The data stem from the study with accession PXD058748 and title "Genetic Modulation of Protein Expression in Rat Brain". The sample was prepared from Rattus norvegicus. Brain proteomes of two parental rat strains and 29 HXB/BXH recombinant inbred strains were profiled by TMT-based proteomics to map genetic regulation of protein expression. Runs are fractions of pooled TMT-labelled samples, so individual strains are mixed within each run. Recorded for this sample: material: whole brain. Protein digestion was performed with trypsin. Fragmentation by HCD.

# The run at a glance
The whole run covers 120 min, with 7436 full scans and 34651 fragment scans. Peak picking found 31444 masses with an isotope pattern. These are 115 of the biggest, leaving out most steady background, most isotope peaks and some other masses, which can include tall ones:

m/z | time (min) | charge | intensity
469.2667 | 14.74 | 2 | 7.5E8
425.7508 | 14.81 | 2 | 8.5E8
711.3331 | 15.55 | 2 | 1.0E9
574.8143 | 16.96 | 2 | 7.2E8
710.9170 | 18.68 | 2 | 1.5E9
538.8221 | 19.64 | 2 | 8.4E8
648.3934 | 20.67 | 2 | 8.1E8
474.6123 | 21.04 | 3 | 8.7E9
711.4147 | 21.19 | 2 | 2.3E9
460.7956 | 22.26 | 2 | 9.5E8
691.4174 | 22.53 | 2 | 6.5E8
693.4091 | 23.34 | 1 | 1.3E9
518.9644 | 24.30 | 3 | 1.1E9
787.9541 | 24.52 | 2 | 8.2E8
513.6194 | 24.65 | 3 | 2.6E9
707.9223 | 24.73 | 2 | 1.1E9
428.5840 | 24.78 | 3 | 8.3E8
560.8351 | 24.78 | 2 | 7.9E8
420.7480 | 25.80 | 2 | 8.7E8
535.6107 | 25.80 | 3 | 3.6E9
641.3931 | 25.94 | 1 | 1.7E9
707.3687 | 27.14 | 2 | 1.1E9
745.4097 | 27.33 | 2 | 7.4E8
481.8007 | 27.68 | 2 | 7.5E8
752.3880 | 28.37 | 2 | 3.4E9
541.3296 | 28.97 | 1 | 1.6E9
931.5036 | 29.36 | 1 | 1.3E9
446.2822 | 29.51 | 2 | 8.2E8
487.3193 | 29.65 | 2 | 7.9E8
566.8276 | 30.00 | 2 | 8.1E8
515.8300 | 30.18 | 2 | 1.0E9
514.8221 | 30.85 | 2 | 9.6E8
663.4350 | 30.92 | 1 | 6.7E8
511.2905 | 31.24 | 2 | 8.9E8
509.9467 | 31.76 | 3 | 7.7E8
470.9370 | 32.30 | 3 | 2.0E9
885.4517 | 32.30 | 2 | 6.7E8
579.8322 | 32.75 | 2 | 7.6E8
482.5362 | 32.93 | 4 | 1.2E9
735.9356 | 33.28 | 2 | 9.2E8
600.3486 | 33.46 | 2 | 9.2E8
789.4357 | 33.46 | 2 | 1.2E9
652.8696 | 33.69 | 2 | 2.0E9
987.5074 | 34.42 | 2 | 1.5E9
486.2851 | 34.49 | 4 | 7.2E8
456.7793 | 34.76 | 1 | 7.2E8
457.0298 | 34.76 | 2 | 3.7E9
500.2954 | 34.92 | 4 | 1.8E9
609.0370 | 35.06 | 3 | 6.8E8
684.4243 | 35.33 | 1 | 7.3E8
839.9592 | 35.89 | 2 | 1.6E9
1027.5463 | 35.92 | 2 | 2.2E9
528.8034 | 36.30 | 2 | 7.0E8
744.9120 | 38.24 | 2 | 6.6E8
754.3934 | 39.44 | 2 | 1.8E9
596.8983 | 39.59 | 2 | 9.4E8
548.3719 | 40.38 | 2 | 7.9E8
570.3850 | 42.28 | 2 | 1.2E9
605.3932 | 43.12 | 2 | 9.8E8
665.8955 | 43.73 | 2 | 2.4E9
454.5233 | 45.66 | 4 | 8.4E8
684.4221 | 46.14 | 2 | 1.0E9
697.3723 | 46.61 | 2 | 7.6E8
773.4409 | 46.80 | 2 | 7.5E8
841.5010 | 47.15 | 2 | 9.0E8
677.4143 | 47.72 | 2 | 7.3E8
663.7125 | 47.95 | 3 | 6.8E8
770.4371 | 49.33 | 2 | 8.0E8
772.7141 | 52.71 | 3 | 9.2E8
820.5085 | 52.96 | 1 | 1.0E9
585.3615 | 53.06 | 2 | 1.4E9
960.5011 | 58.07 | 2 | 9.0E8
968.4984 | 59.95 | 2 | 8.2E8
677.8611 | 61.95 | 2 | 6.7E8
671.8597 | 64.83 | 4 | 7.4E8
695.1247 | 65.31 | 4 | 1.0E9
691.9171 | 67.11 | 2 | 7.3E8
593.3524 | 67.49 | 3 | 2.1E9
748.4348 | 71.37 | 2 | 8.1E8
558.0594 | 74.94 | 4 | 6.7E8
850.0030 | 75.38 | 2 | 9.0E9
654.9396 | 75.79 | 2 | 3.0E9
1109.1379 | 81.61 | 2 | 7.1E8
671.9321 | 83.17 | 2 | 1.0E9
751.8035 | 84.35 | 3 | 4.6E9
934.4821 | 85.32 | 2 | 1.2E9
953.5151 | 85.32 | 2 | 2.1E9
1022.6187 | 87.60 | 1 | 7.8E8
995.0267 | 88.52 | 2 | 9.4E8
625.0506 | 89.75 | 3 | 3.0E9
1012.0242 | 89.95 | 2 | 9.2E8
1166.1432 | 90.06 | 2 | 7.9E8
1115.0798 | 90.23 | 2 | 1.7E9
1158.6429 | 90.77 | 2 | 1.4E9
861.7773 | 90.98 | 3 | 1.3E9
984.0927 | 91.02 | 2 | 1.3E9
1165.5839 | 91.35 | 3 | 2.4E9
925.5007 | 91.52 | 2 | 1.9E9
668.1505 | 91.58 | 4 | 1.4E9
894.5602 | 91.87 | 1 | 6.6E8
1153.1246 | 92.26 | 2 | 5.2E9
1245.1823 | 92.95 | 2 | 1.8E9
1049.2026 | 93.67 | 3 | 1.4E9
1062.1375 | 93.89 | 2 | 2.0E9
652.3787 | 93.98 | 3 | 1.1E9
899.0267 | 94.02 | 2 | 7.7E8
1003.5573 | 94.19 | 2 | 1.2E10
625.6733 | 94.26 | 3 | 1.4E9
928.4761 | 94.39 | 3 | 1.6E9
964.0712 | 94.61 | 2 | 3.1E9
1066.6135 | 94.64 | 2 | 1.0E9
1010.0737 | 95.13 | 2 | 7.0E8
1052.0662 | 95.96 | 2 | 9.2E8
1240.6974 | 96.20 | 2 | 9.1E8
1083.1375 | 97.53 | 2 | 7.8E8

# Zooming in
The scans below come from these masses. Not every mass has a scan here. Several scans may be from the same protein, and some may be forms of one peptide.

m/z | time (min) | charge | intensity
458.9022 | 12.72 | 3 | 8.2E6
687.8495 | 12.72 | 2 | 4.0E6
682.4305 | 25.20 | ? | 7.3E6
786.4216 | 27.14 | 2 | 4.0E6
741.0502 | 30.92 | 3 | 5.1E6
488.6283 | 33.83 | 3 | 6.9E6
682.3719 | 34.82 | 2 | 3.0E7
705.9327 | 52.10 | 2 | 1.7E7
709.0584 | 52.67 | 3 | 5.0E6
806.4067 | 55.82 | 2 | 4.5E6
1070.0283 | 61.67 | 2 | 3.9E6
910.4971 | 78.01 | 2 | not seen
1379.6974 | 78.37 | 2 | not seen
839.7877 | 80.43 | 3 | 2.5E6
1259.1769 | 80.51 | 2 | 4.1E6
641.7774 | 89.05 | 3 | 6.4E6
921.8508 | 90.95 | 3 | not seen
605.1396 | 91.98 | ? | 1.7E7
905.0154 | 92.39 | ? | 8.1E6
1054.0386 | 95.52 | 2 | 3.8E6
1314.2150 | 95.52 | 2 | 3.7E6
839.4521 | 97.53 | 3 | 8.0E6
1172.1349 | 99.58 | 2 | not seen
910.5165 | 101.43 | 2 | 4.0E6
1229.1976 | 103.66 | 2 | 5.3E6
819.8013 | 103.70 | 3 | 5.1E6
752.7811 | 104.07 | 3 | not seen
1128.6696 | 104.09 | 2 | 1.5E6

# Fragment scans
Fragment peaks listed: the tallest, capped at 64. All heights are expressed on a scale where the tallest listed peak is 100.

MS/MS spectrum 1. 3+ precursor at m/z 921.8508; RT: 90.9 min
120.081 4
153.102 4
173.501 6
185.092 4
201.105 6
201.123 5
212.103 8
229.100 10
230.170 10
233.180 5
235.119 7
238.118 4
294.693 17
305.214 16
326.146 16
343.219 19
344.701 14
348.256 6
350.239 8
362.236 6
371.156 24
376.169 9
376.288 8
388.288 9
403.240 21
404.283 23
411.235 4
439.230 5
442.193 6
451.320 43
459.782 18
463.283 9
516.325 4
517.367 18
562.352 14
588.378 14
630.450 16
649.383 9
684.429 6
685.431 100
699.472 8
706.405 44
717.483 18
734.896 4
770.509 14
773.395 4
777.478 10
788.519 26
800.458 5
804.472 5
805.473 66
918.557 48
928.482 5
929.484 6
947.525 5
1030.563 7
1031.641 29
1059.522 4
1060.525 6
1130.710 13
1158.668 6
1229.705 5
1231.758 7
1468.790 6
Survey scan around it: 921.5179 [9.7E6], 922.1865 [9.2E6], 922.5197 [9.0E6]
Leading candidate: [TMTpro]-GTVSGVLLVTPNNIM[Oxidation]FDPHK[TMTpro] (99%)
Source protein: Oxidation resistance protein 1 (Oxr1, Q4V8B0)
Interpreted peaks: 120.081 immonium F, 201.123 int TV, 212.103 int PN, 235.119 int PH, 294.693 y2^2, 305.214 intact tag, 326.146 int PNN, 343.219 y3^2, 362.236 b1, 439.230 int PNNI, 451.320 y1, 463.283 b2, 562.352 b3, 588.378 y2, 649.383 b4, 685.431 y3, 706.405 b5, 777.478 a6, 800.458 y4, 805.473 b6, 918.557 b7, 947.525 y5, 1030.563 y6-CH4SO, 1031.641 b8, 1130.710 b9, 1231.758 b10, 1468.790 y10-CH4SO

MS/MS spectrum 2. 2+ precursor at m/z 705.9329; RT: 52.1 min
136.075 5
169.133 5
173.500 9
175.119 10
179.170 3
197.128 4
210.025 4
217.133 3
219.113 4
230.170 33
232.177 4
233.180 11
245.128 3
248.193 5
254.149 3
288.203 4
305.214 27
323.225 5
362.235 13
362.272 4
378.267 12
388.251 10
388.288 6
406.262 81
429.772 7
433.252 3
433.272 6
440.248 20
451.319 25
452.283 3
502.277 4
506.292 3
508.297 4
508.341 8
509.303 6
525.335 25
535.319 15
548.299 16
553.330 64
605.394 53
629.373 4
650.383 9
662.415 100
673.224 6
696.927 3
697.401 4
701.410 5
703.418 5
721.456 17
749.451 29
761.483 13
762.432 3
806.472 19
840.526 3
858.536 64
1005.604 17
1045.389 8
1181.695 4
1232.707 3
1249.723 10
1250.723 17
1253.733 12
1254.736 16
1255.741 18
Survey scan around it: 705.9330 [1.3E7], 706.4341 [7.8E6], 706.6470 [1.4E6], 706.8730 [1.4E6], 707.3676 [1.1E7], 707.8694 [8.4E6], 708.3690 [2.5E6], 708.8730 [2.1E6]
Leading candidate: [TMTpro]-TFPVGPGK[TMTpro] (99%)
Source protein: Pleckstrin and Sec7 domain containing 3 (Psd3, A0A8I5Y8H6)
Interpreted peaks: 169.133 int PV-CO, 197.128 int PV, 217.133 int FP-CO, 245.128 int FP, 254.149 int PVG, 305.214 intact tag, 378.267 a1, 406.262 b1, 429.772 y6^2, 451.319 y1, 508.341 y2, 525.335 a2, 535.319 b2-H2O, 553.330 b2, 605.394 y3, 650.383 b3, 662.415 y4, 696.927 p-H2O^2, 721.456 a4, 749.451 b4, 761.483 y5, 806.472 b5, 858.536 y6, 1005.604 y7

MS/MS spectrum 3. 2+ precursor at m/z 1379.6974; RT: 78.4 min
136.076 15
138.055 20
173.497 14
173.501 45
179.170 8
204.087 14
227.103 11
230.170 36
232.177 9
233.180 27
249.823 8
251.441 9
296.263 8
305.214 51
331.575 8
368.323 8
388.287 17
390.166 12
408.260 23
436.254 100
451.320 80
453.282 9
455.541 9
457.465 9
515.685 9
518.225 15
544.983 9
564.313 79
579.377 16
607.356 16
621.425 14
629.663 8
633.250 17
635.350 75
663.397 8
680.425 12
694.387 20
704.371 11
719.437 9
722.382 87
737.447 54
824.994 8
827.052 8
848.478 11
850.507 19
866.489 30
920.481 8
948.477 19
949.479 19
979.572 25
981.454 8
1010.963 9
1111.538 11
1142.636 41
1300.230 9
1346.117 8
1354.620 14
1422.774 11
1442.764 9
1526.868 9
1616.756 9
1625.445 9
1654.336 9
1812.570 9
Leading candidate: [TMTpro]-MQASPEYQDYVYLEGTQK[TMTpro] (99%)
Source protein: Rho GTPase-activating protein 35 (Arhgap35, P81128)
Interpreted peaks: 136.076 immonium Y, 227.103 int PE, 305.214 intact tag, 390.166 int PEY, 408.260 a1, 436.254 b1, 451.320 y1, 518.225 int PEYQ, 564.313 b2, 579.377 y2, 607.356 a3, 633.250 int PEYQD, 635.350 b3, 663.397 y3-NH3, 680.425 y3, 694.387 a4, 704.371 b4-H2O, 719.437 y4-H2O, 722.382 b4, 737.447 y4, 848.478 y5-H2O, 866.489 y5, 920.481 a6, 948.477 b6, 949.479 b6 iso1, 979.572 y6, 1111.538 b7, 1142.636 y7, 1354.620 b9, 1616.756 b11

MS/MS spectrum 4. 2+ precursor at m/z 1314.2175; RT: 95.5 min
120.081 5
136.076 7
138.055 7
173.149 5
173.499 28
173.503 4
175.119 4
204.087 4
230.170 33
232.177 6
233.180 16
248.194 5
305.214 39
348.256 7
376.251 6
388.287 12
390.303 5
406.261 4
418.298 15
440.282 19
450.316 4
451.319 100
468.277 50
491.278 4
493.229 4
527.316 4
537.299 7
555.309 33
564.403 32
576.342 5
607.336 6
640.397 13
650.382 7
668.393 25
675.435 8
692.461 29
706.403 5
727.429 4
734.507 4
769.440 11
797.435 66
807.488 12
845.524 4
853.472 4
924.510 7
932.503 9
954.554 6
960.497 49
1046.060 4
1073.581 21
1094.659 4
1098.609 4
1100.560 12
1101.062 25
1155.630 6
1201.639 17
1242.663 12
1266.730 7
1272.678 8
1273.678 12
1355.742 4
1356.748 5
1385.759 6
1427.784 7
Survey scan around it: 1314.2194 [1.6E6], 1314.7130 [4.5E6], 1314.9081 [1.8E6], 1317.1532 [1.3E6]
Leading candidate: [TMTpro]-YSLEYIQALSGGSFDQIK[TMTpro] (99%)
Source protein: Uroporphyrinogen III synthase (Uros, Q5XIF2)
Interpreted peaks: 120.081 immonium F, 136.076 immonium Y, 305.214 intact tag, 440.282 a1, 451.319 y1, 468.277 b1, 493.229 int SLEY, 527.316 a2, 537.299 b2-H2O, 555.309 b2, 564.403 y2, 640.397 a3, 650.382 b3-H2O, 668.393 b3, 675.435 y3-NH3, 692.461 y3, 769.440 a4, 797.435 b4, 807.488 y4, 932.503 a5, 954.554 y5, 960.497 b5, 1073.581 b6, 1098.609 y7, 1155.630 y8, 1201.639 b7, 1242.663 y9, 1272.678 b8, 1355.742 y10, 1356.748 y10 iso1, 1385.759 b9

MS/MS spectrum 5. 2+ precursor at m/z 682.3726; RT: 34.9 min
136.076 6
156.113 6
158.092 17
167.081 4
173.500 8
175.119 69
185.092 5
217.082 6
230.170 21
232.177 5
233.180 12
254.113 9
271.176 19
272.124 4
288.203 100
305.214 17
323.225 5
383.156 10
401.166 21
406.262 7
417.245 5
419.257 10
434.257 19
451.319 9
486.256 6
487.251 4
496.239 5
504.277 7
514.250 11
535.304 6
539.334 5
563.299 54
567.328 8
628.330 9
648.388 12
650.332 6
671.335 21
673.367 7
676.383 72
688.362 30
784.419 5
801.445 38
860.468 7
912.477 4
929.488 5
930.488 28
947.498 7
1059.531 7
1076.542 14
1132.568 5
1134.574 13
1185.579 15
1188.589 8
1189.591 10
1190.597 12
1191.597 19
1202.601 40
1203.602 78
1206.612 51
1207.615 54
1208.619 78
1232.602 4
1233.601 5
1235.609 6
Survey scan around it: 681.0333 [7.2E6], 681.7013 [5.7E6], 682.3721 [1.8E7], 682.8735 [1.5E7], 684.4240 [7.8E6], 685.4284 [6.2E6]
Leading candidate: [TMTpro]-EELPSSELR (99%)
Source protein: Oxidation resistance protein 1 (Oxr1, Q4V8B0)
Interpreted peaks: 158.092 y1-NH3, 167.081 int PS-H2O, 175.119 y1, 185.092 int PS, 217.082 int SE, 254.113 int PSS-H2O, 271.176 y2-NH3, 272.124 int PSS, 288.203 y2, 305.214 intact tag, 401.166 int PSSE, 406.262 a1, 417.245 y3, 434.257 b1, 487.251 y4-NH3, 504.277 y4, 514.250 int PSSEL, 535.304 a2, 563.299 b2, 648.388 a3, 671.335 y6-NH3, 673.367 p-H2O^2, 676.383 b3, 688.362 y6, 784.419 y7-NH3, 801.445 y7, 860.468 b5, 912.477 y8-H2O, 929.488 b6-H2O, 930.488 y8, 947.498 b6, 1076.542 b7

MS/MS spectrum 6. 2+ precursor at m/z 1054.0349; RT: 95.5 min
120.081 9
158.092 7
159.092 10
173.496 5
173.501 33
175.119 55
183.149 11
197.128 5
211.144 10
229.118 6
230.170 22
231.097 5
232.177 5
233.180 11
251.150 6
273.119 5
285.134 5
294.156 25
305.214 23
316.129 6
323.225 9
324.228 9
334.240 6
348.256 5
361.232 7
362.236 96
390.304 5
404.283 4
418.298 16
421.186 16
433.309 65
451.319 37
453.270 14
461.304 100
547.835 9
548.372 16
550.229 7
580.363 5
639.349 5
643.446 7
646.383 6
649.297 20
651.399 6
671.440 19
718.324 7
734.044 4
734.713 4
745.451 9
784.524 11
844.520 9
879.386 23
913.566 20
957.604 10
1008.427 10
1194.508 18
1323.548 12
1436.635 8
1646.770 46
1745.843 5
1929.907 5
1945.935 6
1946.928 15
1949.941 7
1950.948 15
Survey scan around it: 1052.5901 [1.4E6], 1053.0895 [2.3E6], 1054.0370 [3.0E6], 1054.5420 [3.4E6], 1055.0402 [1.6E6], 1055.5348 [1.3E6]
Leading candidate: [TMTpro]-GVPLLEWETEVEMDR (99%)
Source protein: Chloride channel protein (Clcn6, A6IU39)
Interpreted peaks: 158.092 y1-NH3, 159.092 immonium W, 175.119 y1, 183.149 int PL-CO, 197.128 int VP, 211.144 int PL, 229.118 int EV, 231.097 int ET, 273.119 y2-NH3, 305.214 intact tag, 316.129 int EW, 324.228 int PLL, 334.240 a1, 362.236 b1, 421.186 y3, 433.309 a2, 453.270 int PLLE, 461.304 b2, 550.229 y4, 639.349 int PLLEW, 643.446 a4, 649.297 y5, 671.440 b4, 784.524 b5, 879.386 y7, 913.566 b6, 1008.427 y8, 1194.508 y9, 1323.548 y10, 1436.635 y11, 1646.770 y13, 1745.843 y14

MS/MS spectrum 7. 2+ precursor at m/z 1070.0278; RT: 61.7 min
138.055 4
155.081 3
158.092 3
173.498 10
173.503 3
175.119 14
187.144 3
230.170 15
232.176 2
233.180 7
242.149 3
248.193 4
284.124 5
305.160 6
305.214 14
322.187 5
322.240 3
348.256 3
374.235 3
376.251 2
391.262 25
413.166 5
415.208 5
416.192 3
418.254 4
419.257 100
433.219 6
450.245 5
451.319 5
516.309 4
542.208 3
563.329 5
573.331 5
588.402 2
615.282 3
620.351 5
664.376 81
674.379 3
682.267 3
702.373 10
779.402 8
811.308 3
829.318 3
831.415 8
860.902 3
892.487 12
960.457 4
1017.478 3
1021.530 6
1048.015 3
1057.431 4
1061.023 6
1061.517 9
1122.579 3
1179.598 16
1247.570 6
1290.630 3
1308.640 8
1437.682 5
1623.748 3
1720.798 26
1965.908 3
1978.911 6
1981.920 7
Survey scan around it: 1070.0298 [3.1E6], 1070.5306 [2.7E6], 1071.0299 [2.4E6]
Leading candidate: [TMTpro]-NPGEEEGTEIDTLQFR (99%)
Source protein: DNA-directed RNA polymerases I and III subunit RPAC1 (Polr1c, A6JIS7)
Interpreted peaks: 155.081 int PG, 158.092 y1-NH3, 175.119 y1, 242.149 int LQ, 284.124 int PGE, 305.160 y2-NH3, 305.214 intact tag, 322.187 y2, 391.262 a1, 413.166 int PGEE, 419.257 b1, 433.219 y3-NH3, 450.245 y3, 516.309 b2, 542.208 int PGEEE, 563.329 y4, 573.331 b3, 664.376 y5, 674.379 a4, 702.373 b4, 779.402 y6, 831.415 b5, 860.902 y15^2, 892.487 y7, 960.457 b6, 1017.478 b7, 1021.530 y8, 1061.023 p-H2O^2, 1061.517 p-NH3^2, 1122.579 y9, 1179.598 y10, 1247.570 b9, 1290.630 y11-H2O, 1308.640 y11, 1437.682 y12, 1623.748 y14, 1720.798 y15

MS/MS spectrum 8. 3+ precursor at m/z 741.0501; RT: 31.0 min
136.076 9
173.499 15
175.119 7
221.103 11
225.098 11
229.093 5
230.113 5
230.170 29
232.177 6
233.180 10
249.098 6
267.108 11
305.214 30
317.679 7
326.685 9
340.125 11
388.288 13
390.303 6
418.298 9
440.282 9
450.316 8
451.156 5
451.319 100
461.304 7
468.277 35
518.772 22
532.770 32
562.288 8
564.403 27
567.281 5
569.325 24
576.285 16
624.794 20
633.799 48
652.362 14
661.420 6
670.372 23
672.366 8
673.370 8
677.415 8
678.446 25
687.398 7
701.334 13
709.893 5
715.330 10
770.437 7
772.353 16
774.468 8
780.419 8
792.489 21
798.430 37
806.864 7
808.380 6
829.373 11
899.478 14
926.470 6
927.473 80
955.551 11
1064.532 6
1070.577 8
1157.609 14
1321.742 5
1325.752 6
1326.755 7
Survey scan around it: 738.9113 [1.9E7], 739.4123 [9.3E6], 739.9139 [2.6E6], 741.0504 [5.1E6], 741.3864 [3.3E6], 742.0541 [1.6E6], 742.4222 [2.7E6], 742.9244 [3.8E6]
Leading candidate: [TMTpro]-YTTQEHSDYNNIK[TMTpro] (99%)
Source protein: Spermatogenesis associated 13 (Spata13, A0A8I6ACW7)
Interpreted peaks: 136.076 immonium Y, 225.098 int HS, 229.093 int NN, 230.113 int TQ, 249.098 int EH-H2O, 267.108 int EH, 305.214 intact tag, 340.125 int HSD, 440.282 a1, 451.319 y1, 468.277 b1, 532.770 b6^2, 564.403 y2, 567.281 b7-H2O^2, 569.325 b2, 576.285 b7^2, 624.794 b8-H2O^2, 633.799 b8^2, 652.362 b3-H2O, 661.420 y3-NH3, 670.372 b3, 678.446 y3, 715.330 b9^2, 770.437 a4, 772.353 b10^2, 780.419 b4-H2O, 792.489 y4, 798.430 b4, 829.373 b11^2, 899.478 a5, 927.473 b5, 955.551 y5, 1064.532 b6, 1070.577 y6, 1157.609 y7

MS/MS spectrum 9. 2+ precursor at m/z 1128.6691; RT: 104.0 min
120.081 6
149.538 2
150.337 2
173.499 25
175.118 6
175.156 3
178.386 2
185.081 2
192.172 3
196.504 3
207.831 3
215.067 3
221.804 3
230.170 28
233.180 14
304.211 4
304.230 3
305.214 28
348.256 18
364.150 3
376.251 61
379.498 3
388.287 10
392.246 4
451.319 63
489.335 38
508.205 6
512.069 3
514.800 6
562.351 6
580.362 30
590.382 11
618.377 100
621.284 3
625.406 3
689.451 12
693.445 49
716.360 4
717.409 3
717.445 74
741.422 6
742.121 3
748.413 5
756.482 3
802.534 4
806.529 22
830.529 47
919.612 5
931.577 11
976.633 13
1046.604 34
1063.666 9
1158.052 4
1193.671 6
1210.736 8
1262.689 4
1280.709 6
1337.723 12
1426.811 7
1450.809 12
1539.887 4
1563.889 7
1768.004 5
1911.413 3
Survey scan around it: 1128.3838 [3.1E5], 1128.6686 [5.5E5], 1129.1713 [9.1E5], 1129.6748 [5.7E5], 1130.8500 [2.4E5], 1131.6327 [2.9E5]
Leading candidate: [TMTpro]-ALEVITDFSGIILEK[TMTpro] (99%)
Source protein: General transcription factor IIIC subunit 3 (Gtf3c3, D4A7Q9)
Interpreted peaks: 120.081 immonium F, 305.214 intact tag, 348.256 a1, 364.150 int TDF, 376.251 b1, 451.319 y1, 489.335 b2, 562.351 y2-H2O, 580.362 y2, 590.382 a3, 618.377 b3, 689.451 a4, 693.445 y3, 717.445 b4, 802.534 a5, 806.529 y4, 830.529 b5, 919.612 y5, 931.577 b6, 976.633 y6, 1046.604 b7, 1063.666 y7, 1193.671 b8, 1210.736 y8, 1262.689 b9-H2O, 1280.709 b9, 1337.723 b10, 1426.811 y10, 1450.809 b11, 1539.887 y11, 1563.889 b12, 1768.004 y13

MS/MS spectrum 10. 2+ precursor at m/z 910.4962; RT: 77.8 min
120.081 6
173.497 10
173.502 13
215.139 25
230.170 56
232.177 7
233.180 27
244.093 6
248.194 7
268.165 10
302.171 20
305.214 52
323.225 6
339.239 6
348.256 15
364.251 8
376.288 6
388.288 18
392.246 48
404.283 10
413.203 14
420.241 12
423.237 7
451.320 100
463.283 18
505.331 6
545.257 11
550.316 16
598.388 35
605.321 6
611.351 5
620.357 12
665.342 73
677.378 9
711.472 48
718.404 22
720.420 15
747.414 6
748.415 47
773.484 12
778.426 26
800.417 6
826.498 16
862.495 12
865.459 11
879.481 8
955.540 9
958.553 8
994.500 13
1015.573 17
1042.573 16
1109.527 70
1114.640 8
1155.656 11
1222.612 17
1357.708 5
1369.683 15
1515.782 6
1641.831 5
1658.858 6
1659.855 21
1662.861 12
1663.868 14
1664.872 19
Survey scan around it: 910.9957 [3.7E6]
Leading candidate: [TMTpro]-SASDLSEDLFK[TMTpro] (99%)
Source protein: RNA polymerase-associated protein RTF1 homolog (Rtf1, A0A8I6AGX2)
Interpreted peaks: 120.081 immonium F, 305.214 intact tag, 364.251 a1, 392.246 b1, 451.320 y1, 463.283 b2, 550.316 b3, 598.388 y2, 665.342 b4, 711.472 y3, 778.426 b5, 826.498 y4, 865.459 b6, 955.540 y5, 994.500 b7, 1042.573 y6, 1109.527 b8, 1155.656 y7, 1222.612 b9, 1357.708 y9, 1369.683 b10

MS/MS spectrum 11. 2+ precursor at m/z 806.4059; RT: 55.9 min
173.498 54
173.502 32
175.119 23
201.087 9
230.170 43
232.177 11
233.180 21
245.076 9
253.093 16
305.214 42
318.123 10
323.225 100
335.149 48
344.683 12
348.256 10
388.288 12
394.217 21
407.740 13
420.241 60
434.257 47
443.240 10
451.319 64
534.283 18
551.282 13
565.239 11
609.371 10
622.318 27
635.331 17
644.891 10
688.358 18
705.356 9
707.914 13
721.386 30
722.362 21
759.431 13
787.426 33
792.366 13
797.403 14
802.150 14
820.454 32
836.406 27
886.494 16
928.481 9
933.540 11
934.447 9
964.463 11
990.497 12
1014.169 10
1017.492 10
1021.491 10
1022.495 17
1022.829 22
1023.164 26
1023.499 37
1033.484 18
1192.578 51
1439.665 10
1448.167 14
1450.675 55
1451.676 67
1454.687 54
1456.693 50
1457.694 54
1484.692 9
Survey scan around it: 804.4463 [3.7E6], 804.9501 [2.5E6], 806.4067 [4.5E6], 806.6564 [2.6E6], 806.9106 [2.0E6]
Leading candidate: [TMTpro]-DMAVVLNTEC[Carbamidomethyl]R (90%)
Source protein: Family with sequence similarity 217, member B (Fam217b, D3ZSF0)
Interpreted peaks: 175.119 y1, 305.214 intact tag, 318.123 y2-NH3, 335.149 y2, 420.241 b1, 551.282 b2, 565.239 y4, 622.318 b3, 721.386 b4, 792.366 y6, 797.403 p-H2O^2, 820.454 b5, 933.540 b6, 990.497 y8, 1192.578 y10

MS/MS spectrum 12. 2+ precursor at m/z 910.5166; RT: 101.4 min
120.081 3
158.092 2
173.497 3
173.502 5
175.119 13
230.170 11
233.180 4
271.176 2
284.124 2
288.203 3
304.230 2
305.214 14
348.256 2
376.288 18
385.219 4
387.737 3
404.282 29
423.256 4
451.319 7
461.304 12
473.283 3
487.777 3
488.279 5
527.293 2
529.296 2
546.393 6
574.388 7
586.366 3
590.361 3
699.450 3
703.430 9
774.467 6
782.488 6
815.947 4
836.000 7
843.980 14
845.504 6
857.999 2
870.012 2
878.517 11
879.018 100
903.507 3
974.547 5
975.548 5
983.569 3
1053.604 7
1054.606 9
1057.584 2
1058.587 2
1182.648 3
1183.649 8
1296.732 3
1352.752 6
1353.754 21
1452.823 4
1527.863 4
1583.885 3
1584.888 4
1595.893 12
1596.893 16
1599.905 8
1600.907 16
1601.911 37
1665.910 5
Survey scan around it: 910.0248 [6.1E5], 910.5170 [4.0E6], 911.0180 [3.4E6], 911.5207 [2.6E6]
Leading candidate: [TMTpro]-VGIEAAEM[Oxidation]LLANLR (99%)
Source protein: RNA 3'-terminal phosphate cyclase (Rtca, A0A8I6AF49)
Interpreted peaks: 158.092 y1-NH3, 175.119 y1, 271.176 y2-NH3, 288.203 y2, 305.214 intact tag, 376.288 a1, 385.219 y3-NH3, 404.282 b1, 461.304 b2, 473.283 y4, 546.393 a3, 574.388 b3, 586.366 y5, 699.450 y6, 703.430 b4, 774.467 b5, 782.488 y7-CH4SO, 845.504 b6, 878.517 p-CH4SO^2, 974.547 b7, 975.548 b7 iso1, 1053.604 y10-CH4SO, 1054.606 y10-CH4SO iso1, 1057.584 b8-CH4SO, 1058.587 b8-CH4SO iso1, 1182.648 y11-CH4SO, 1352.752 y13-CH4SO

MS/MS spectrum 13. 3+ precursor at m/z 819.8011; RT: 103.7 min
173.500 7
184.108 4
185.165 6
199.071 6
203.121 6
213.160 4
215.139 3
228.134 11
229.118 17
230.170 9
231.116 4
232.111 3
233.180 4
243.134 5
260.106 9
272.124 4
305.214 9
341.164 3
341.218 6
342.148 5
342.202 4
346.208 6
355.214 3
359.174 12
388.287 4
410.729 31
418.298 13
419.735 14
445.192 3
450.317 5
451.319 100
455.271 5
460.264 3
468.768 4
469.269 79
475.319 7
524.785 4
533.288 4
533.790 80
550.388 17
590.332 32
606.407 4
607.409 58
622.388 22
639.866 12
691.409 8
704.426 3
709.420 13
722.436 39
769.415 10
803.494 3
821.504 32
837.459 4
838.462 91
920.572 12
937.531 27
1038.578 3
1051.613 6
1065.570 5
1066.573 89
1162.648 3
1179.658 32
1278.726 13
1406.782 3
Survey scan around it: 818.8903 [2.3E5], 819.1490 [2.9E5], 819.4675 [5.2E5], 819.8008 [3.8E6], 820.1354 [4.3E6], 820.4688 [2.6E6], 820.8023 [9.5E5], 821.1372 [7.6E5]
Leading candidate: [TMTpro]-LGFSEVELVQMVVDGVK[TMTpro] (99%)
Source protein: Creatine kinase B-type (Ckb, P07335)
Interpreted peaks: 185.165 int LV-CO, 203.121 int MV-CO, 213.160 int LV, 215.139 int EL-CO, 228.134 int VQ, 229.118 int EV, 231.116 int MV, 232.111 int QM-CO, 243.134 int EL, 260.106 int QM, 272.124 int VDG, 305.214 intact tag, 341.218 int LVQ, 342.202 int VEL, 359.174 int VQM, 418.298 b1, 445.192 int SEVE, 451.319 y1, 475.319 b2, 550.388 y2, 607.409 y3, 622.388 b3, 691.409 b4-H2O, 704.426 y4-H2O, 709.420 b4, 722.436 y4, 803.494 y5-H2O, 821.504 y5, 838.462 b5, 920.572 y6, 937.531 b6, 1038.578 a7, 1051.613 y7, 1066.573 b7, 1162.648 y8-NH3, 1179.658 b8, 1278.726 b9, 1406.782 b10

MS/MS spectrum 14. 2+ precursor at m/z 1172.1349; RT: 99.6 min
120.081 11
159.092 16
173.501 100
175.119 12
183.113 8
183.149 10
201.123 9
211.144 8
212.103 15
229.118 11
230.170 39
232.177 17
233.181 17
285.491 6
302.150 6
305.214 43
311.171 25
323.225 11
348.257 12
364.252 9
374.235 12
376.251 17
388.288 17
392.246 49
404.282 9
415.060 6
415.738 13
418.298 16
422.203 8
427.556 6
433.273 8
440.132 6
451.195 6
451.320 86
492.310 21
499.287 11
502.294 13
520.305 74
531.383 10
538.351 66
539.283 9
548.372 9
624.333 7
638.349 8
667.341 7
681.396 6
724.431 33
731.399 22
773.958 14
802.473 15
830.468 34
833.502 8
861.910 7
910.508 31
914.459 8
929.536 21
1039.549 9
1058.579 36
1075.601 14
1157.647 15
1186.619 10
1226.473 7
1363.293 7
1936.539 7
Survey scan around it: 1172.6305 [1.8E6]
Leading candidate: [TMTpro]-SQPNVVEVFEWWSK[TMTpro] (99%)
Source protein: Jouberin (Ahi1, Q6DTM3)
Interpreted peaks: 120.081 immonium F, 159.092 immonium W, 201.123 int VE-CO, 212.103 int PN, 229.118 int VE, 305.214 intact tag, 311.171 int PNV, 364.252 a1, 392.246 b1, 451.320 y1, 492.310 a2, 502.294 b2-H2O, 520.305 b2, 538.351 y2, 539.283 int PNVVE, 638.349 int PNVVEV, 724.431 y3, 731.399 b4, 802.473 a5, 830.468 b5, 910.508 y4, 929.536 b6, 1039.549 y5, 1058.579 b7, 1157.647 b8, 1186.619 y6

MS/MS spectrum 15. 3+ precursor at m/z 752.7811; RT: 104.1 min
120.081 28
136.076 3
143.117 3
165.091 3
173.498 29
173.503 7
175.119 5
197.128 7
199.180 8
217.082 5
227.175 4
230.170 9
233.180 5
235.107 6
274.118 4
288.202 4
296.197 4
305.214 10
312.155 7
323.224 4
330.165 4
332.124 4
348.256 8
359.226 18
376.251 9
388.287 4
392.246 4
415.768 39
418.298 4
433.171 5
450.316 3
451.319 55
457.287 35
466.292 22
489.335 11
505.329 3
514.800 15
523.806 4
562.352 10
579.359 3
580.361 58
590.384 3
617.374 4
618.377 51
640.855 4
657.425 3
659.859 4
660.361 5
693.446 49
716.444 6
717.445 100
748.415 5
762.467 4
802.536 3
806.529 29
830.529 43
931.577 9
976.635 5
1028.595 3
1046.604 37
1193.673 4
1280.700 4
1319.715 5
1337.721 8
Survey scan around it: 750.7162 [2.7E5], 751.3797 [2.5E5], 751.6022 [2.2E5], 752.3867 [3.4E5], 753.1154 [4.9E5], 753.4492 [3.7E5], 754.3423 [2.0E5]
Same neutral mass as scan 9, at another charge and at about the same time. Recurring here: scan 9's b8, b9, b10, y1, y2, y3, y4 and y6.
Leading candidate: [TMTpro]-ALEVITDFSGIILEK[TMTpro] (99%)
Source protein: General transcription factor IIIC subunit 3 (Gtf3c3, D4A7Q9)
Interpreted peaks: 120.081 immonium F, 199.180 int II-CO, 217.082 int TD, 227.175 int II, 235.107 int FS, 305.214 intact tag, 312.155 int ITD-H2O, 330.165 int ITD, 348.256 a1, 376.251 b1, 451.319 y1, 489.335 b2, 562.352 y2-H2O, 580.361 y2, 590.384 a3, 618.377 b3, 693.446 y3, 717.445 b4, 802.536 a5, 806.529 y4, 830.529 b5, 931.577 b6, 976.635 y6, 1028.595 b7-H2O, 1046.604 b7, 1193.673 b8, 1280.700 b9, 1319.715 b10-H2O, 1337.721 b10

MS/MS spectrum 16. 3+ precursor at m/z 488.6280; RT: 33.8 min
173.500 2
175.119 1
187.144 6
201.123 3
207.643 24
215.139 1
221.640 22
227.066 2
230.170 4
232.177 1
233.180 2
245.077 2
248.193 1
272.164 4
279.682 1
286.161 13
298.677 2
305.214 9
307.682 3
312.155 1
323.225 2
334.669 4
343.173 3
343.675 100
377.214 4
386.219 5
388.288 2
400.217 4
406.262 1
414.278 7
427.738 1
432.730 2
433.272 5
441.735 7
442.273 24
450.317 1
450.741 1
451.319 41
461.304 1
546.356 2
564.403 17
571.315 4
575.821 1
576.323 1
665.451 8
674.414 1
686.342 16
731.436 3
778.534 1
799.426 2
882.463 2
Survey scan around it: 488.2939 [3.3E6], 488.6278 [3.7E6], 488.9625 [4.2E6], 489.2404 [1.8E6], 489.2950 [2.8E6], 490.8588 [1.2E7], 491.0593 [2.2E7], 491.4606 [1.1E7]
Leading candidate: [TMTpro]-HEDLTIK[TMTpro] (99%)
Source protein: Coiled-coil domain-containing protein 141 (Ccdc141, D3ZEY0)
Interpreted peaks: 187.144 int LT-CO, 215.139 int LT, 221.640 b1^2, 227.066 int ED-H2O, 245.077 int ED, 286.161 b2^2, 305.214 intact tag, 334.669 b3-H2O^2, 343.675 b3^2, 400.217 b4^2, 414.278 a1, 441.735 b5-H2O^2, 442.273 b1, 450.741 b5^2, 451.319 y1, 564.403 y2, 571.315 b2, 665.451 y3, 686.342 b3, 778.534 y4, 799.426 b4, 882.463 b5-H2O

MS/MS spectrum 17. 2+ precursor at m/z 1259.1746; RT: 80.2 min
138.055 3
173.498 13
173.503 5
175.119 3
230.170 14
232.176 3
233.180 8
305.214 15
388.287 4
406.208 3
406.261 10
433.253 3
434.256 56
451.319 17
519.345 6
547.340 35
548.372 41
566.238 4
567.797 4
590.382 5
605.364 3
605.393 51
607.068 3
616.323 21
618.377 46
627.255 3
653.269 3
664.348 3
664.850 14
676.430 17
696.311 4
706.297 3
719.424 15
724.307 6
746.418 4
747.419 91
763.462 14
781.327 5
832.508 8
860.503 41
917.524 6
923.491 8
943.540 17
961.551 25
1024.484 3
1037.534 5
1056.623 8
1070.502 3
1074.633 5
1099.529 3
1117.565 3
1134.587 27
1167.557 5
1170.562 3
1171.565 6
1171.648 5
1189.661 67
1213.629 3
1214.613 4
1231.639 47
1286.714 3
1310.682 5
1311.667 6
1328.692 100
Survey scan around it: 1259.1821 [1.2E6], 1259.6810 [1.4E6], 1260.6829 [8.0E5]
Leading candidate: [TMTpro]-ELAEITLDPPPNC[Carbamidomethyl]SAGPK[TMTpro] (99%)
Source protein: E2 ubiquitin-conjugating enzyme (Ube2e3, F7F5A1)
Interpreted peaks: 305.214 intact tag, 406.208 int PPPN, 406.261 a1, 434.256 b1, 451.319 y1, 519.345 a2, 547.340 b2, 548.372 y2, 566.238 int PPPNC[Carbamidomethyl], 590.382 a3, 605.393 y3, 616.323 y9^2, 618.377 b3, 627.255 int PPNC[Carbamidomethyl]SA, 653.269 int PPPNC[Carbamidomethyl]S, 664.850 y10^2, 676.430 y4, 719.424 a4, 747.419 b4, 763.462 y5, 832.508 a5, 860.503 b5, 923.491 y6, 943.540 b6-H2O, 961.551 b6, 1037.534 y7, 1056.623 b7-H2O, 1074.633 b7, 1117.565 y8-NH3, 1134.587 y8, 1171.648 b8-H2O, 1189.661 b8, 1213.629 y9-H2O, 1214.613 y9-NH3, 1231.639 y9, 1286.714 b9, 1310.682 y10-H2O, 1311.667 y10-NH3, 1328.692 y10

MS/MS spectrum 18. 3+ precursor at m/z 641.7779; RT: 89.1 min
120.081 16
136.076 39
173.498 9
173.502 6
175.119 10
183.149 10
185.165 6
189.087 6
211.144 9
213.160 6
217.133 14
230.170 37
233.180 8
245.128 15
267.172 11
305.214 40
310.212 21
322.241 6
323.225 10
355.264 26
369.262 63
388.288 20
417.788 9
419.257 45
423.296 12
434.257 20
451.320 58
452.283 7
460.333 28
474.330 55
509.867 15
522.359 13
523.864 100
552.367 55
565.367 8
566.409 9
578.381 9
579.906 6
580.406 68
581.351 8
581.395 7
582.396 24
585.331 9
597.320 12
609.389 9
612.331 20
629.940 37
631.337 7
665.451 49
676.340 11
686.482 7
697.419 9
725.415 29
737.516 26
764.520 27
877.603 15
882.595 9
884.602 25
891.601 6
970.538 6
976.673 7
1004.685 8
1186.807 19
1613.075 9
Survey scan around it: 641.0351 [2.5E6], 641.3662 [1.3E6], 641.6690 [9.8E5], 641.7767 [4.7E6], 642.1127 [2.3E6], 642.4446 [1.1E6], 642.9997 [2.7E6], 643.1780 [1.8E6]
Leading candidate: [TMTpro]-K[TMTpro]PIVIVLTK[TMTpro] (99%)
Source protein: Rho GTPase-activating protein 35 (Arhgap35, P81128)
Interpreted peaks: 183.149 int PI-CO, 185.165 int IV-CO, 211.144 int PI, 213.160 int IV, 305.214 intact tag, 310.212 int PIV, 369.262 b1^2, 417.788 b2^2, 423.296 int PIVI, 451.320 y1, 474.330 b3^2, 523.864 b4^2, 552.367 y2, 580.406 b5^2, 629.940 b6^2, 665.451 y3, 686.482 b7^2, 737.516 b1, 764.520 y4, 877.603 y5, 976.673 y6, 1186.807 y8

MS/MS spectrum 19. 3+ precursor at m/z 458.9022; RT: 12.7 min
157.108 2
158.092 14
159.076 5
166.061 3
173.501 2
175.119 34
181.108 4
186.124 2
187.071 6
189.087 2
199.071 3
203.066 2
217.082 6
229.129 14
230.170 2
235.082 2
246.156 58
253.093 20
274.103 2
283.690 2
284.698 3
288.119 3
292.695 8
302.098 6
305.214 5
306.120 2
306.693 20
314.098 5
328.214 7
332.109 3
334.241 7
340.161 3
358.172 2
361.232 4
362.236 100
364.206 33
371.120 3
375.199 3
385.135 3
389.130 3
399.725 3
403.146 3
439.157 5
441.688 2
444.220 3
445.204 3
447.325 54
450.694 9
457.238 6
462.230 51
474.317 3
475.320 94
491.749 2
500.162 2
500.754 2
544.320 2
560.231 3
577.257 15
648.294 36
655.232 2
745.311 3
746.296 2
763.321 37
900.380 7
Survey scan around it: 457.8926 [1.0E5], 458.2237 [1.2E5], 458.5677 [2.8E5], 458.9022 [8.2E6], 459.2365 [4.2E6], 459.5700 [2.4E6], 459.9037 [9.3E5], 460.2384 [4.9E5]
Leading candidate: [TMTpro]-GIHDADSEAR (99%)
Source protein: Cytoplasmic linker associated protein 1 (Clasp1, F1LNQ9)
Interpreted peaks: 157.108 y1-H2O, 158.092 y1-NH3, 159.076 int DA-CO, 175.119 y1, 187.071 int DA, 189.087 int SE-CO, 199.071 int SE-H2O, 203.066 int DS, 217.082 int SE, 229.129 y2-NH3, 246.156 y2, 253.093 int HD, 274.103 int ADS, 288.119 int SEA, 302.098 int DAD, 305.214 intact tag, 306.693 b3^2, 314.098 int DSE-H2O, 332.109 int DSE, 334.241 a1, 358.172 y3-NH3, 362.236 b1, 364.206 b4^2, 375.199 y3, 389.130 int DADS, 399.725 b5^2, 403.146 int ADSE, 439.157 int HDAD, 441.688 y8-H2O^2, 444.220 y4-H2O, 445.204 y4-NH3, 447.325 a2, 450.694 y8^2, 457.238 b6^2, 462.230 y4, 475.320 b2, 491.749 b7-H2O^2, 500.754 b7^2, 560.231 y5-NH3, 577.257 y5, 648.294 y6, 745.311 y7-H2O, 746.296 y7-NH3, 763.321 y7, 900.380 y8

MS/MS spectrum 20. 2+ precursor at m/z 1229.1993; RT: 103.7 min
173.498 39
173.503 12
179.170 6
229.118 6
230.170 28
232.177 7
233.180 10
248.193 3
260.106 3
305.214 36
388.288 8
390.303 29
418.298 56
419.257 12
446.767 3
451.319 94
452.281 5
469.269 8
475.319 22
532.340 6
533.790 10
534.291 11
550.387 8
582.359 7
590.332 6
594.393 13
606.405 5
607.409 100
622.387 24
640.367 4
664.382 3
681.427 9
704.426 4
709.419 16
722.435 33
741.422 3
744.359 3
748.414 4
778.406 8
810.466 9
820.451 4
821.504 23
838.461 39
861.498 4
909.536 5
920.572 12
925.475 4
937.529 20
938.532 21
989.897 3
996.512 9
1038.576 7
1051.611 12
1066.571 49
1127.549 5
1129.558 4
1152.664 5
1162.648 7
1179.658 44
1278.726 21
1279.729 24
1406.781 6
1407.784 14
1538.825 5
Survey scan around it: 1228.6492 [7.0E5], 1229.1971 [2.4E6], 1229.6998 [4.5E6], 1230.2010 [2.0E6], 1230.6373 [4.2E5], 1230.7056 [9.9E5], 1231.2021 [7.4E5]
Same neutral mass as scan 13, at another charge and at about the same time. Shared peaks include scan 13's b10, y1, y2, y3, y4, y5, y6 and y7.
Leading candidate: [TMTpro]-LGFSEVELVQMVVDGVK[TMTpro] (99%)
Source protein: Creatine kinase B-type (Ckb, P07335)
Interpreted peaks: 229.118 int EV, 260.106 int QM, 305.214 intact tag, 390.303 a1, 418.298 b1, 451.319 y1, 475.319 b2, 550.387 y2, 594.393 a3, 607.409 y3, 622.387 b3, 681.427 a4, 704.426 y4-H2O, 709.419 b4, 722.435 y4, 810.466 y12^2, 820.451 b5-H2O, 821.504 y5, 838.461 b5, 909.536 a6, 920.572 y6, 937.529 b6, 938.532 b6 iso1, 1038.576 a7, 1051.611 y7, 1066.571 b7, 1162.648 y8-NH3, 1179.658 b8, 1278.726 b9, 1279.729 b9 iso1, 1406.781 b10

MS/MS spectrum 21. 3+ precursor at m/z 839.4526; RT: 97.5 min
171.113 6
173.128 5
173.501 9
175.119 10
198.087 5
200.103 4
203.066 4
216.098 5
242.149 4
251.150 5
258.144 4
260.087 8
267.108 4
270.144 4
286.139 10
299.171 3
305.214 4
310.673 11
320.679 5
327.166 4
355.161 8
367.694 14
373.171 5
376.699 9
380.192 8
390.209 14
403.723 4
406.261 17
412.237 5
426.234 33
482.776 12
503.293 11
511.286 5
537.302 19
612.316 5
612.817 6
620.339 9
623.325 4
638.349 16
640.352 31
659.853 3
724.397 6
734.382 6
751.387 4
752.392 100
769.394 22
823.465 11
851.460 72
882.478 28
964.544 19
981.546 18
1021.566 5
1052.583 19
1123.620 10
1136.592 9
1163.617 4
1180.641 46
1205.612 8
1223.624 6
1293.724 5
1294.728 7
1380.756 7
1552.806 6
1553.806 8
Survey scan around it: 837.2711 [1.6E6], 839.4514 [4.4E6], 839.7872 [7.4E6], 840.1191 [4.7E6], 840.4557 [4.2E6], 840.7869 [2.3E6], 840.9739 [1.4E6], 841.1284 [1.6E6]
Leading candidate: [TMTpro]-TMTNVLGDSIGAAVIEHLSQR (99%)
Source protein: Excitatory amino acid transporter 4 (Slc1a6, O35921)
Interpreted peaks: 171.113 int LG, 175.119 y1, 198.087 int TN-H2O, 200.103 int GAA, 203.066 int DS, 216.098 int TN, 242.149 int IGA, 251.150 int HL, 258.144 int SIG, 260.087 int GDS, 267.108 int EH, 286.139 int LGD, 299.171 int GAAV, 305.214 intact tag, 320.679 y5^2, 373.171 int LGDS, 380.192 int IEH, 390.209 y3, 406.261 b1, 503.293 y4, 537.302 b2, 620.339 b3-H2O, 623.325 y5-NH3, 638.349 b3, 640.352 y5, 724.397 a4, 734.382 b4-H2O, 751.387 y6-H2O, 752.392 b4, 769.394 y6, 823.465 a5, 851.460 b5, 882.478 y7, 964.544 b6, 981.546 y8, 1021.566 b7, 1052.583 y9, 1123.620 y10, 1136.592 b8, 1163.617 y11-NH3, 1180.641 y11, 1205.612 b9-H2O, 1223.624 b9, 1293.724 y12, 1294.728 y12 iso1, 1380.756 y13, 1552.806 y15, 1553.806 y15 iso1

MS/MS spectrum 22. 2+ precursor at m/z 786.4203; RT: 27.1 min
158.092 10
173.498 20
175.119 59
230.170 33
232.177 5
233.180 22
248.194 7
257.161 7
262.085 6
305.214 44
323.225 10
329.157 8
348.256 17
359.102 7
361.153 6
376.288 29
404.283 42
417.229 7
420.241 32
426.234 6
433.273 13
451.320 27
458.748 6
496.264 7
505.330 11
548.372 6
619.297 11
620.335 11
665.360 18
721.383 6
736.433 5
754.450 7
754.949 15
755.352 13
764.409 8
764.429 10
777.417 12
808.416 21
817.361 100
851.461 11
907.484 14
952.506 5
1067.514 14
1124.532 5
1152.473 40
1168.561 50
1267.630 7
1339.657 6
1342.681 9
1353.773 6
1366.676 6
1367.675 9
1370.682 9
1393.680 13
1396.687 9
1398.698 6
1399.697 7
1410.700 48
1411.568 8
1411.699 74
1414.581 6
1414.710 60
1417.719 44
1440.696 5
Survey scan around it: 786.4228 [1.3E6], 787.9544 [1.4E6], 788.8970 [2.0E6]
Leading candidate: [TMTpro]-VTC[Carbamidomethyl]VSTGSTTVR (99%)
Source protein: Receptor-type tyrosine-protein phosphatase F (Ptprf, Q64604)
Interpreted peaks: 158.092 y1-NH3, 175.119 y1, 257.161 y2-NH3, 305.214 intact tag, 361.153 int TC[Carbamidomethyl]V, 376.288 a1, 404.283 b1, 505.330 b2, 620.335 y6, 665.360 b3, 721.383 y7, 736.433 a4, 764.429 b4, 777.417 p-H2O^2, 808.416 y8, 851.461 b5, 907.484 y9, 952.506 b6, 1067.514 y10, 1168.561 y11

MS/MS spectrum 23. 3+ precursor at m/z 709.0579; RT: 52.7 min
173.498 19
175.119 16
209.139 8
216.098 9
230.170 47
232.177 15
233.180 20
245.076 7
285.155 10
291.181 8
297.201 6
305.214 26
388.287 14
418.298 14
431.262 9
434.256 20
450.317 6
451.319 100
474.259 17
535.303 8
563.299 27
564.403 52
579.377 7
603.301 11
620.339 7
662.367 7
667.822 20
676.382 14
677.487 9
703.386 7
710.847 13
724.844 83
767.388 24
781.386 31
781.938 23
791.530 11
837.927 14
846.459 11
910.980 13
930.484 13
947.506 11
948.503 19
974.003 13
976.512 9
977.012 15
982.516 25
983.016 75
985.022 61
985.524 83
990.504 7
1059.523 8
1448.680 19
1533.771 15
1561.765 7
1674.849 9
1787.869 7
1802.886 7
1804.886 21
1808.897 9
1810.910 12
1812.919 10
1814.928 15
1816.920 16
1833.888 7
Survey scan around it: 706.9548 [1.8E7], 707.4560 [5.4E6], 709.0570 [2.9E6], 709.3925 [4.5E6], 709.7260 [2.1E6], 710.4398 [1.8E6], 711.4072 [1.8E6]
Leading candidate: [TMTpro]-EEIRDEEENIIK[TMTpro] (99%)
Source protein: DnaJ homolog subfamily C member 25 (Dnajc25, Q5BJW9)
Interpreted peaks: 245.076 int DE, 305.214 intact tag, 434.256 b1, 451.319 y1, 474.259 b5^2, 535.303 a2, 563.299 b2, 564.403 y2, 603.301 b7^2, 667.822 b8^2, 676.382 b3, 677.487 y3, 703.386 p-NH3^3, 724.844 b9^2, 781.386 b10^2, 781.938 y10^2, 791.530 y4, 837.927 b11^2, 846.459 y11^2, 930.484 b5-NH3, 947.506 b5, 1059.523 b6-NH3, 1448.680 b9, 1533.771 a10, 1561.765 b10, 1674.849 b11

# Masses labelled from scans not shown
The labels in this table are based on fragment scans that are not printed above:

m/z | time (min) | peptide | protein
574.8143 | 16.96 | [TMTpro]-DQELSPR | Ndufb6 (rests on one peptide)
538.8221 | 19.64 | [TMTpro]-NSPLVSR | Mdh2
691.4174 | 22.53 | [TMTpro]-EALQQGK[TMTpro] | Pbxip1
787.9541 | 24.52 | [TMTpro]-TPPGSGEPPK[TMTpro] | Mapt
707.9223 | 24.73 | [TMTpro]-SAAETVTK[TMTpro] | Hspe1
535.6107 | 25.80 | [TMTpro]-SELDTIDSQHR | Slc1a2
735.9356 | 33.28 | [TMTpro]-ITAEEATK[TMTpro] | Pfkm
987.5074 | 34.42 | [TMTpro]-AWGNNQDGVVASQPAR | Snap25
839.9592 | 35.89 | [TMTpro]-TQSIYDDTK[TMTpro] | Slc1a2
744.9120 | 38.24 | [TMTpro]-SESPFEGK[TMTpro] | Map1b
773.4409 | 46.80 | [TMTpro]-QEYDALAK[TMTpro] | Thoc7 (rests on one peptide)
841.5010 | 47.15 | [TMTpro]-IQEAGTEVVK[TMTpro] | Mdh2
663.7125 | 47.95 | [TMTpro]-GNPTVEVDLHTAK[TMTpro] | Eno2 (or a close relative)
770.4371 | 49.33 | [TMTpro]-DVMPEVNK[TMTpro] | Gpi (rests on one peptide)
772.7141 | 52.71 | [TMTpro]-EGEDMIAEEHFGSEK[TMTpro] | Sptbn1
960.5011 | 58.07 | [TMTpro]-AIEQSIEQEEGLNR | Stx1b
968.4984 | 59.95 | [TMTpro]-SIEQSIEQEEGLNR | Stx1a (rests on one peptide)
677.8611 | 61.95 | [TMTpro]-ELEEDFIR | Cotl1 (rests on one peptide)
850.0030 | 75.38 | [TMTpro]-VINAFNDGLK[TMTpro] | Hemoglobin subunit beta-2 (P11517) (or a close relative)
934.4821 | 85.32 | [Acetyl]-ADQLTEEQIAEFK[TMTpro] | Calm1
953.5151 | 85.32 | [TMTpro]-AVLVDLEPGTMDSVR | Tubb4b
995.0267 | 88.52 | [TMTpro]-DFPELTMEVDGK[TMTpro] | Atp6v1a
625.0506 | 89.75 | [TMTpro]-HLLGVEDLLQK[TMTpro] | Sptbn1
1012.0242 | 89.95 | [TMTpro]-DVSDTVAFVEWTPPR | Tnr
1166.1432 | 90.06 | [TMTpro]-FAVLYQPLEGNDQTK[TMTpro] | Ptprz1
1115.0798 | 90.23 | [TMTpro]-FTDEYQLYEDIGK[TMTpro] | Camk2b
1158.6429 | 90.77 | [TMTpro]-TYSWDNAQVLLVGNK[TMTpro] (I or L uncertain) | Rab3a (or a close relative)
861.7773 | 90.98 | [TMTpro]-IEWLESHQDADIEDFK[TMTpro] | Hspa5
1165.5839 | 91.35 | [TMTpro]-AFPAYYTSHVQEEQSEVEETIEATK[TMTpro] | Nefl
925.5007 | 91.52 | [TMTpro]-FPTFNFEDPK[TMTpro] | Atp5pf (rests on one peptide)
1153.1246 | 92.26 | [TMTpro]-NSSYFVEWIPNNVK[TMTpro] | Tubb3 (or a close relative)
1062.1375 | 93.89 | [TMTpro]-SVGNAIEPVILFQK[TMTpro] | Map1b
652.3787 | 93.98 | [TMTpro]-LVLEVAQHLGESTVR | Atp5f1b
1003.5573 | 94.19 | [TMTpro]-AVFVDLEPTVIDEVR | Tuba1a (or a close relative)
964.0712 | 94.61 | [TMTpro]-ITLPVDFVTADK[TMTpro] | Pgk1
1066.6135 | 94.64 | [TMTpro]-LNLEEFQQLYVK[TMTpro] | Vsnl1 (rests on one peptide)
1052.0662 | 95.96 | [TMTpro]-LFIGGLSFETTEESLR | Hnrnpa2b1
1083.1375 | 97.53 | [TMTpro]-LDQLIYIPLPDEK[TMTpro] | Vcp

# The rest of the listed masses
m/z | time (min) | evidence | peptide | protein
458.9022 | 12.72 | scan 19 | [TMTpro]-GIHDADSEAR | Clasp1
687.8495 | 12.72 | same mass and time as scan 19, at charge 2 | [TMTpro]-GIHDADSEAR | Clasp1
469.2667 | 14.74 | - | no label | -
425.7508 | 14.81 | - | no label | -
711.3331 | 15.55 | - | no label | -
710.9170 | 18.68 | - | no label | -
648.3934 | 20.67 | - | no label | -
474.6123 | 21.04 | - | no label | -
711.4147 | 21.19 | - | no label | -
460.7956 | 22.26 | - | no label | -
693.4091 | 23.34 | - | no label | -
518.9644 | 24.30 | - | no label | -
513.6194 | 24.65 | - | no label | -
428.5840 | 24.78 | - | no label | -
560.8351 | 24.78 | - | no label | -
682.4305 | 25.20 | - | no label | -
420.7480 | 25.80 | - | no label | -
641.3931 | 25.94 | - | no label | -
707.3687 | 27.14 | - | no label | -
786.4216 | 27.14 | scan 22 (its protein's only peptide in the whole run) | [TMTpro]-VTC[Carbamidomethyl]VSTGSTTVR | Ptprf (rests on one peptide)
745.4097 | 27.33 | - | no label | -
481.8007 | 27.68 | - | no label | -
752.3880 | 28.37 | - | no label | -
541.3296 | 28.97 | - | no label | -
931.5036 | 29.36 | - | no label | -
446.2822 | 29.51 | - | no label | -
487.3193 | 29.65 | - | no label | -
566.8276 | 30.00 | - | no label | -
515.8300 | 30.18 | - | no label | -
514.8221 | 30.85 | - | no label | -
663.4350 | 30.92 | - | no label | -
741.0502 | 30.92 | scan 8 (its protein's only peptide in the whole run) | [TMTpro]-YTTQEHSDYNNIK[TMTpro] | Spata13 (rests on one peptide)
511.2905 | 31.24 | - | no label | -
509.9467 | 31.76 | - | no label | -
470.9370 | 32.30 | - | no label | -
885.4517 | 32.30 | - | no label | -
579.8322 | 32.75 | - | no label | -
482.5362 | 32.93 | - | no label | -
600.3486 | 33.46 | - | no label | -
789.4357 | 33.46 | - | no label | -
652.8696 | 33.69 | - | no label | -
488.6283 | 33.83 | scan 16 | [TMTpro]-HEDLTIK[TMTpro] | Ccdc141
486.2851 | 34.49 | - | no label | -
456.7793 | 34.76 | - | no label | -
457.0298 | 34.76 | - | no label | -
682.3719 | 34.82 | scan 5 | [TMTpro]-EELPSSELR | Oxr1
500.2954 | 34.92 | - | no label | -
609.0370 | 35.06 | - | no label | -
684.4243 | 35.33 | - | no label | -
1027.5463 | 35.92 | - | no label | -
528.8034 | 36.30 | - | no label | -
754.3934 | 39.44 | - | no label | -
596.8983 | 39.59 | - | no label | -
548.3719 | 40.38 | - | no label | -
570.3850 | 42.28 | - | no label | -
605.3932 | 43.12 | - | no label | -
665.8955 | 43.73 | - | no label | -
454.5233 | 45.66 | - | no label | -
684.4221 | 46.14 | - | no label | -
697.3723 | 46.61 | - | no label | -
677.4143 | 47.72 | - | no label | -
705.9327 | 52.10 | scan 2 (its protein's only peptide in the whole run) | [TMTpro]-TFPVGPGK[TMTpro] | Psd3 (rests on one peptide)
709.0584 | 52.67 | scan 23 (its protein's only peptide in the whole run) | [TMTpro]-EEIRDEEENIIK[TMTpro] | Dnajc25 (rests on one peptide)
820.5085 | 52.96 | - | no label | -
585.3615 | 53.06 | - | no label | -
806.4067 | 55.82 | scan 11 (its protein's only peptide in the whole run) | [TMTpro]-DMAVVLNTEC[Carbamidomethyl]R | Fam217b (rests on one peptide)
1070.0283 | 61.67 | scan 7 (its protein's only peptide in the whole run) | [TMTpro]-NPGEEEGTEIDTLQFR | Polr1c (rests on one peptide)
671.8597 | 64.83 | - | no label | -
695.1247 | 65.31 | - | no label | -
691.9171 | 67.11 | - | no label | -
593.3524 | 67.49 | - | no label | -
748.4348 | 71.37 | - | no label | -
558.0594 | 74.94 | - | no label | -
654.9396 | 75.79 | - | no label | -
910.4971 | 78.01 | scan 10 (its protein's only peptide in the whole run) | [TMTpro]-SASDLSEDLFK[TMTpro] | Rtf1 (rests on one peptide)
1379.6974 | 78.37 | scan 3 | [TMTpro]-MQASPEYQDYVYLEGTQK[TMTpro] | Arhgap35
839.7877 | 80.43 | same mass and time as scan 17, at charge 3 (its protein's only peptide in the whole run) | [TMTpro]-ELAEITLDPPPNC[Carbamidomethyl]SAGPK[TMTpro] | Ube2e3 (rests on one peptide)
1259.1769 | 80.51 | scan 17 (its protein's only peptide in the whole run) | [TMTpro]-ELAEITLDPPPNC[Carbamidomethyl]SAGPK[TMTpro] | Ube2e3 (rests on one peptide)
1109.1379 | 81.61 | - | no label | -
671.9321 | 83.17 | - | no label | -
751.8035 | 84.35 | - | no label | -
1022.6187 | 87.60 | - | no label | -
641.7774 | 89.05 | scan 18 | [TMTpro]-K[TMTpro]PIVIVLTK[TMTpro] | Arhgap35
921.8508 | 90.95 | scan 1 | [TMTpro]-GTVSGVLLVTPNNIM[Oxidation]FDPHK[TMTpro] | Oxr1
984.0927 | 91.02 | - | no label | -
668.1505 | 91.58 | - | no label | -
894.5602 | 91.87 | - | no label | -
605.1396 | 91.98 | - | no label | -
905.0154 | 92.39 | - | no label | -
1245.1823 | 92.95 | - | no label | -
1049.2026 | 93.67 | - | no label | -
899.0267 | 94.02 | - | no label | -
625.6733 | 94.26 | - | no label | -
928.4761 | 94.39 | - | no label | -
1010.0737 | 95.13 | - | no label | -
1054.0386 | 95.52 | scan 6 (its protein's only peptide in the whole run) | [TMTpro]-GVPLLEWETEVEMDR | Clcn6 (rests on one peptide)
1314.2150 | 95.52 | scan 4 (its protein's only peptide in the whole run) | [TMTpro]-YSLEYIQALSGGSFDQIK[TMTpro] | Uros (rests on one peptide)
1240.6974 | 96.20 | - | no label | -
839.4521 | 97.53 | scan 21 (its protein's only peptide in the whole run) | [TMTpro]-TMTNVLGDSIGAAVIEHLSQR | Slc1a6 (rests on one peptide)
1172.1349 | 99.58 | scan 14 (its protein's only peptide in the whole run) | [TMTpro]-SQPNVVEVFEWWSK[TMTpro] | Ahi1 (rests on one peptide)
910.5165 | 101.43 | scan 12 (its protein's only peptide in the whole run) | [TMTpro]-VGIEAAEM[Oxidation]LLANLR | Rtca (rests on one peptide)
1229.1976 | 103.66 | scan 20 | [TMTpro]-LGFSEVELVQMVVDGVK[TMTpro] | Ckb
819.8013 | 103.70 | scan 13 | [TMTpro]-LGFSEVELVQMVVDGVK[TMTpro] | Ckb
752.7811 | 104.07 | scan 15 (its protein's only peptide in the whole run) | [TMTpro]-ALEVITDFSGIILEK[TMTpro] | Gtf3c3 (rests on one peptide)
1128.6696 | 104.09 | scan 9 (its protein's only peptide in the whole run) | [TMTpro]-ALEVITDFSGIILEK[TMTpro] | Gtf3c3 (rests on one peptide)

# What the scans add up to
- Scans 1 and 5: 2 peptides of Oxidation resistance protein 1 (Oxr1, Q4V8B0). These scans cover residues 220-239 and 343-351 of its 839 residues.
- Scans 3 and 18: 2 peptides of Rho GTPase-activating protein 35 (Arhgap35, P81128). These scans cover residues 193-201 and 299-316 of its 1499 residues.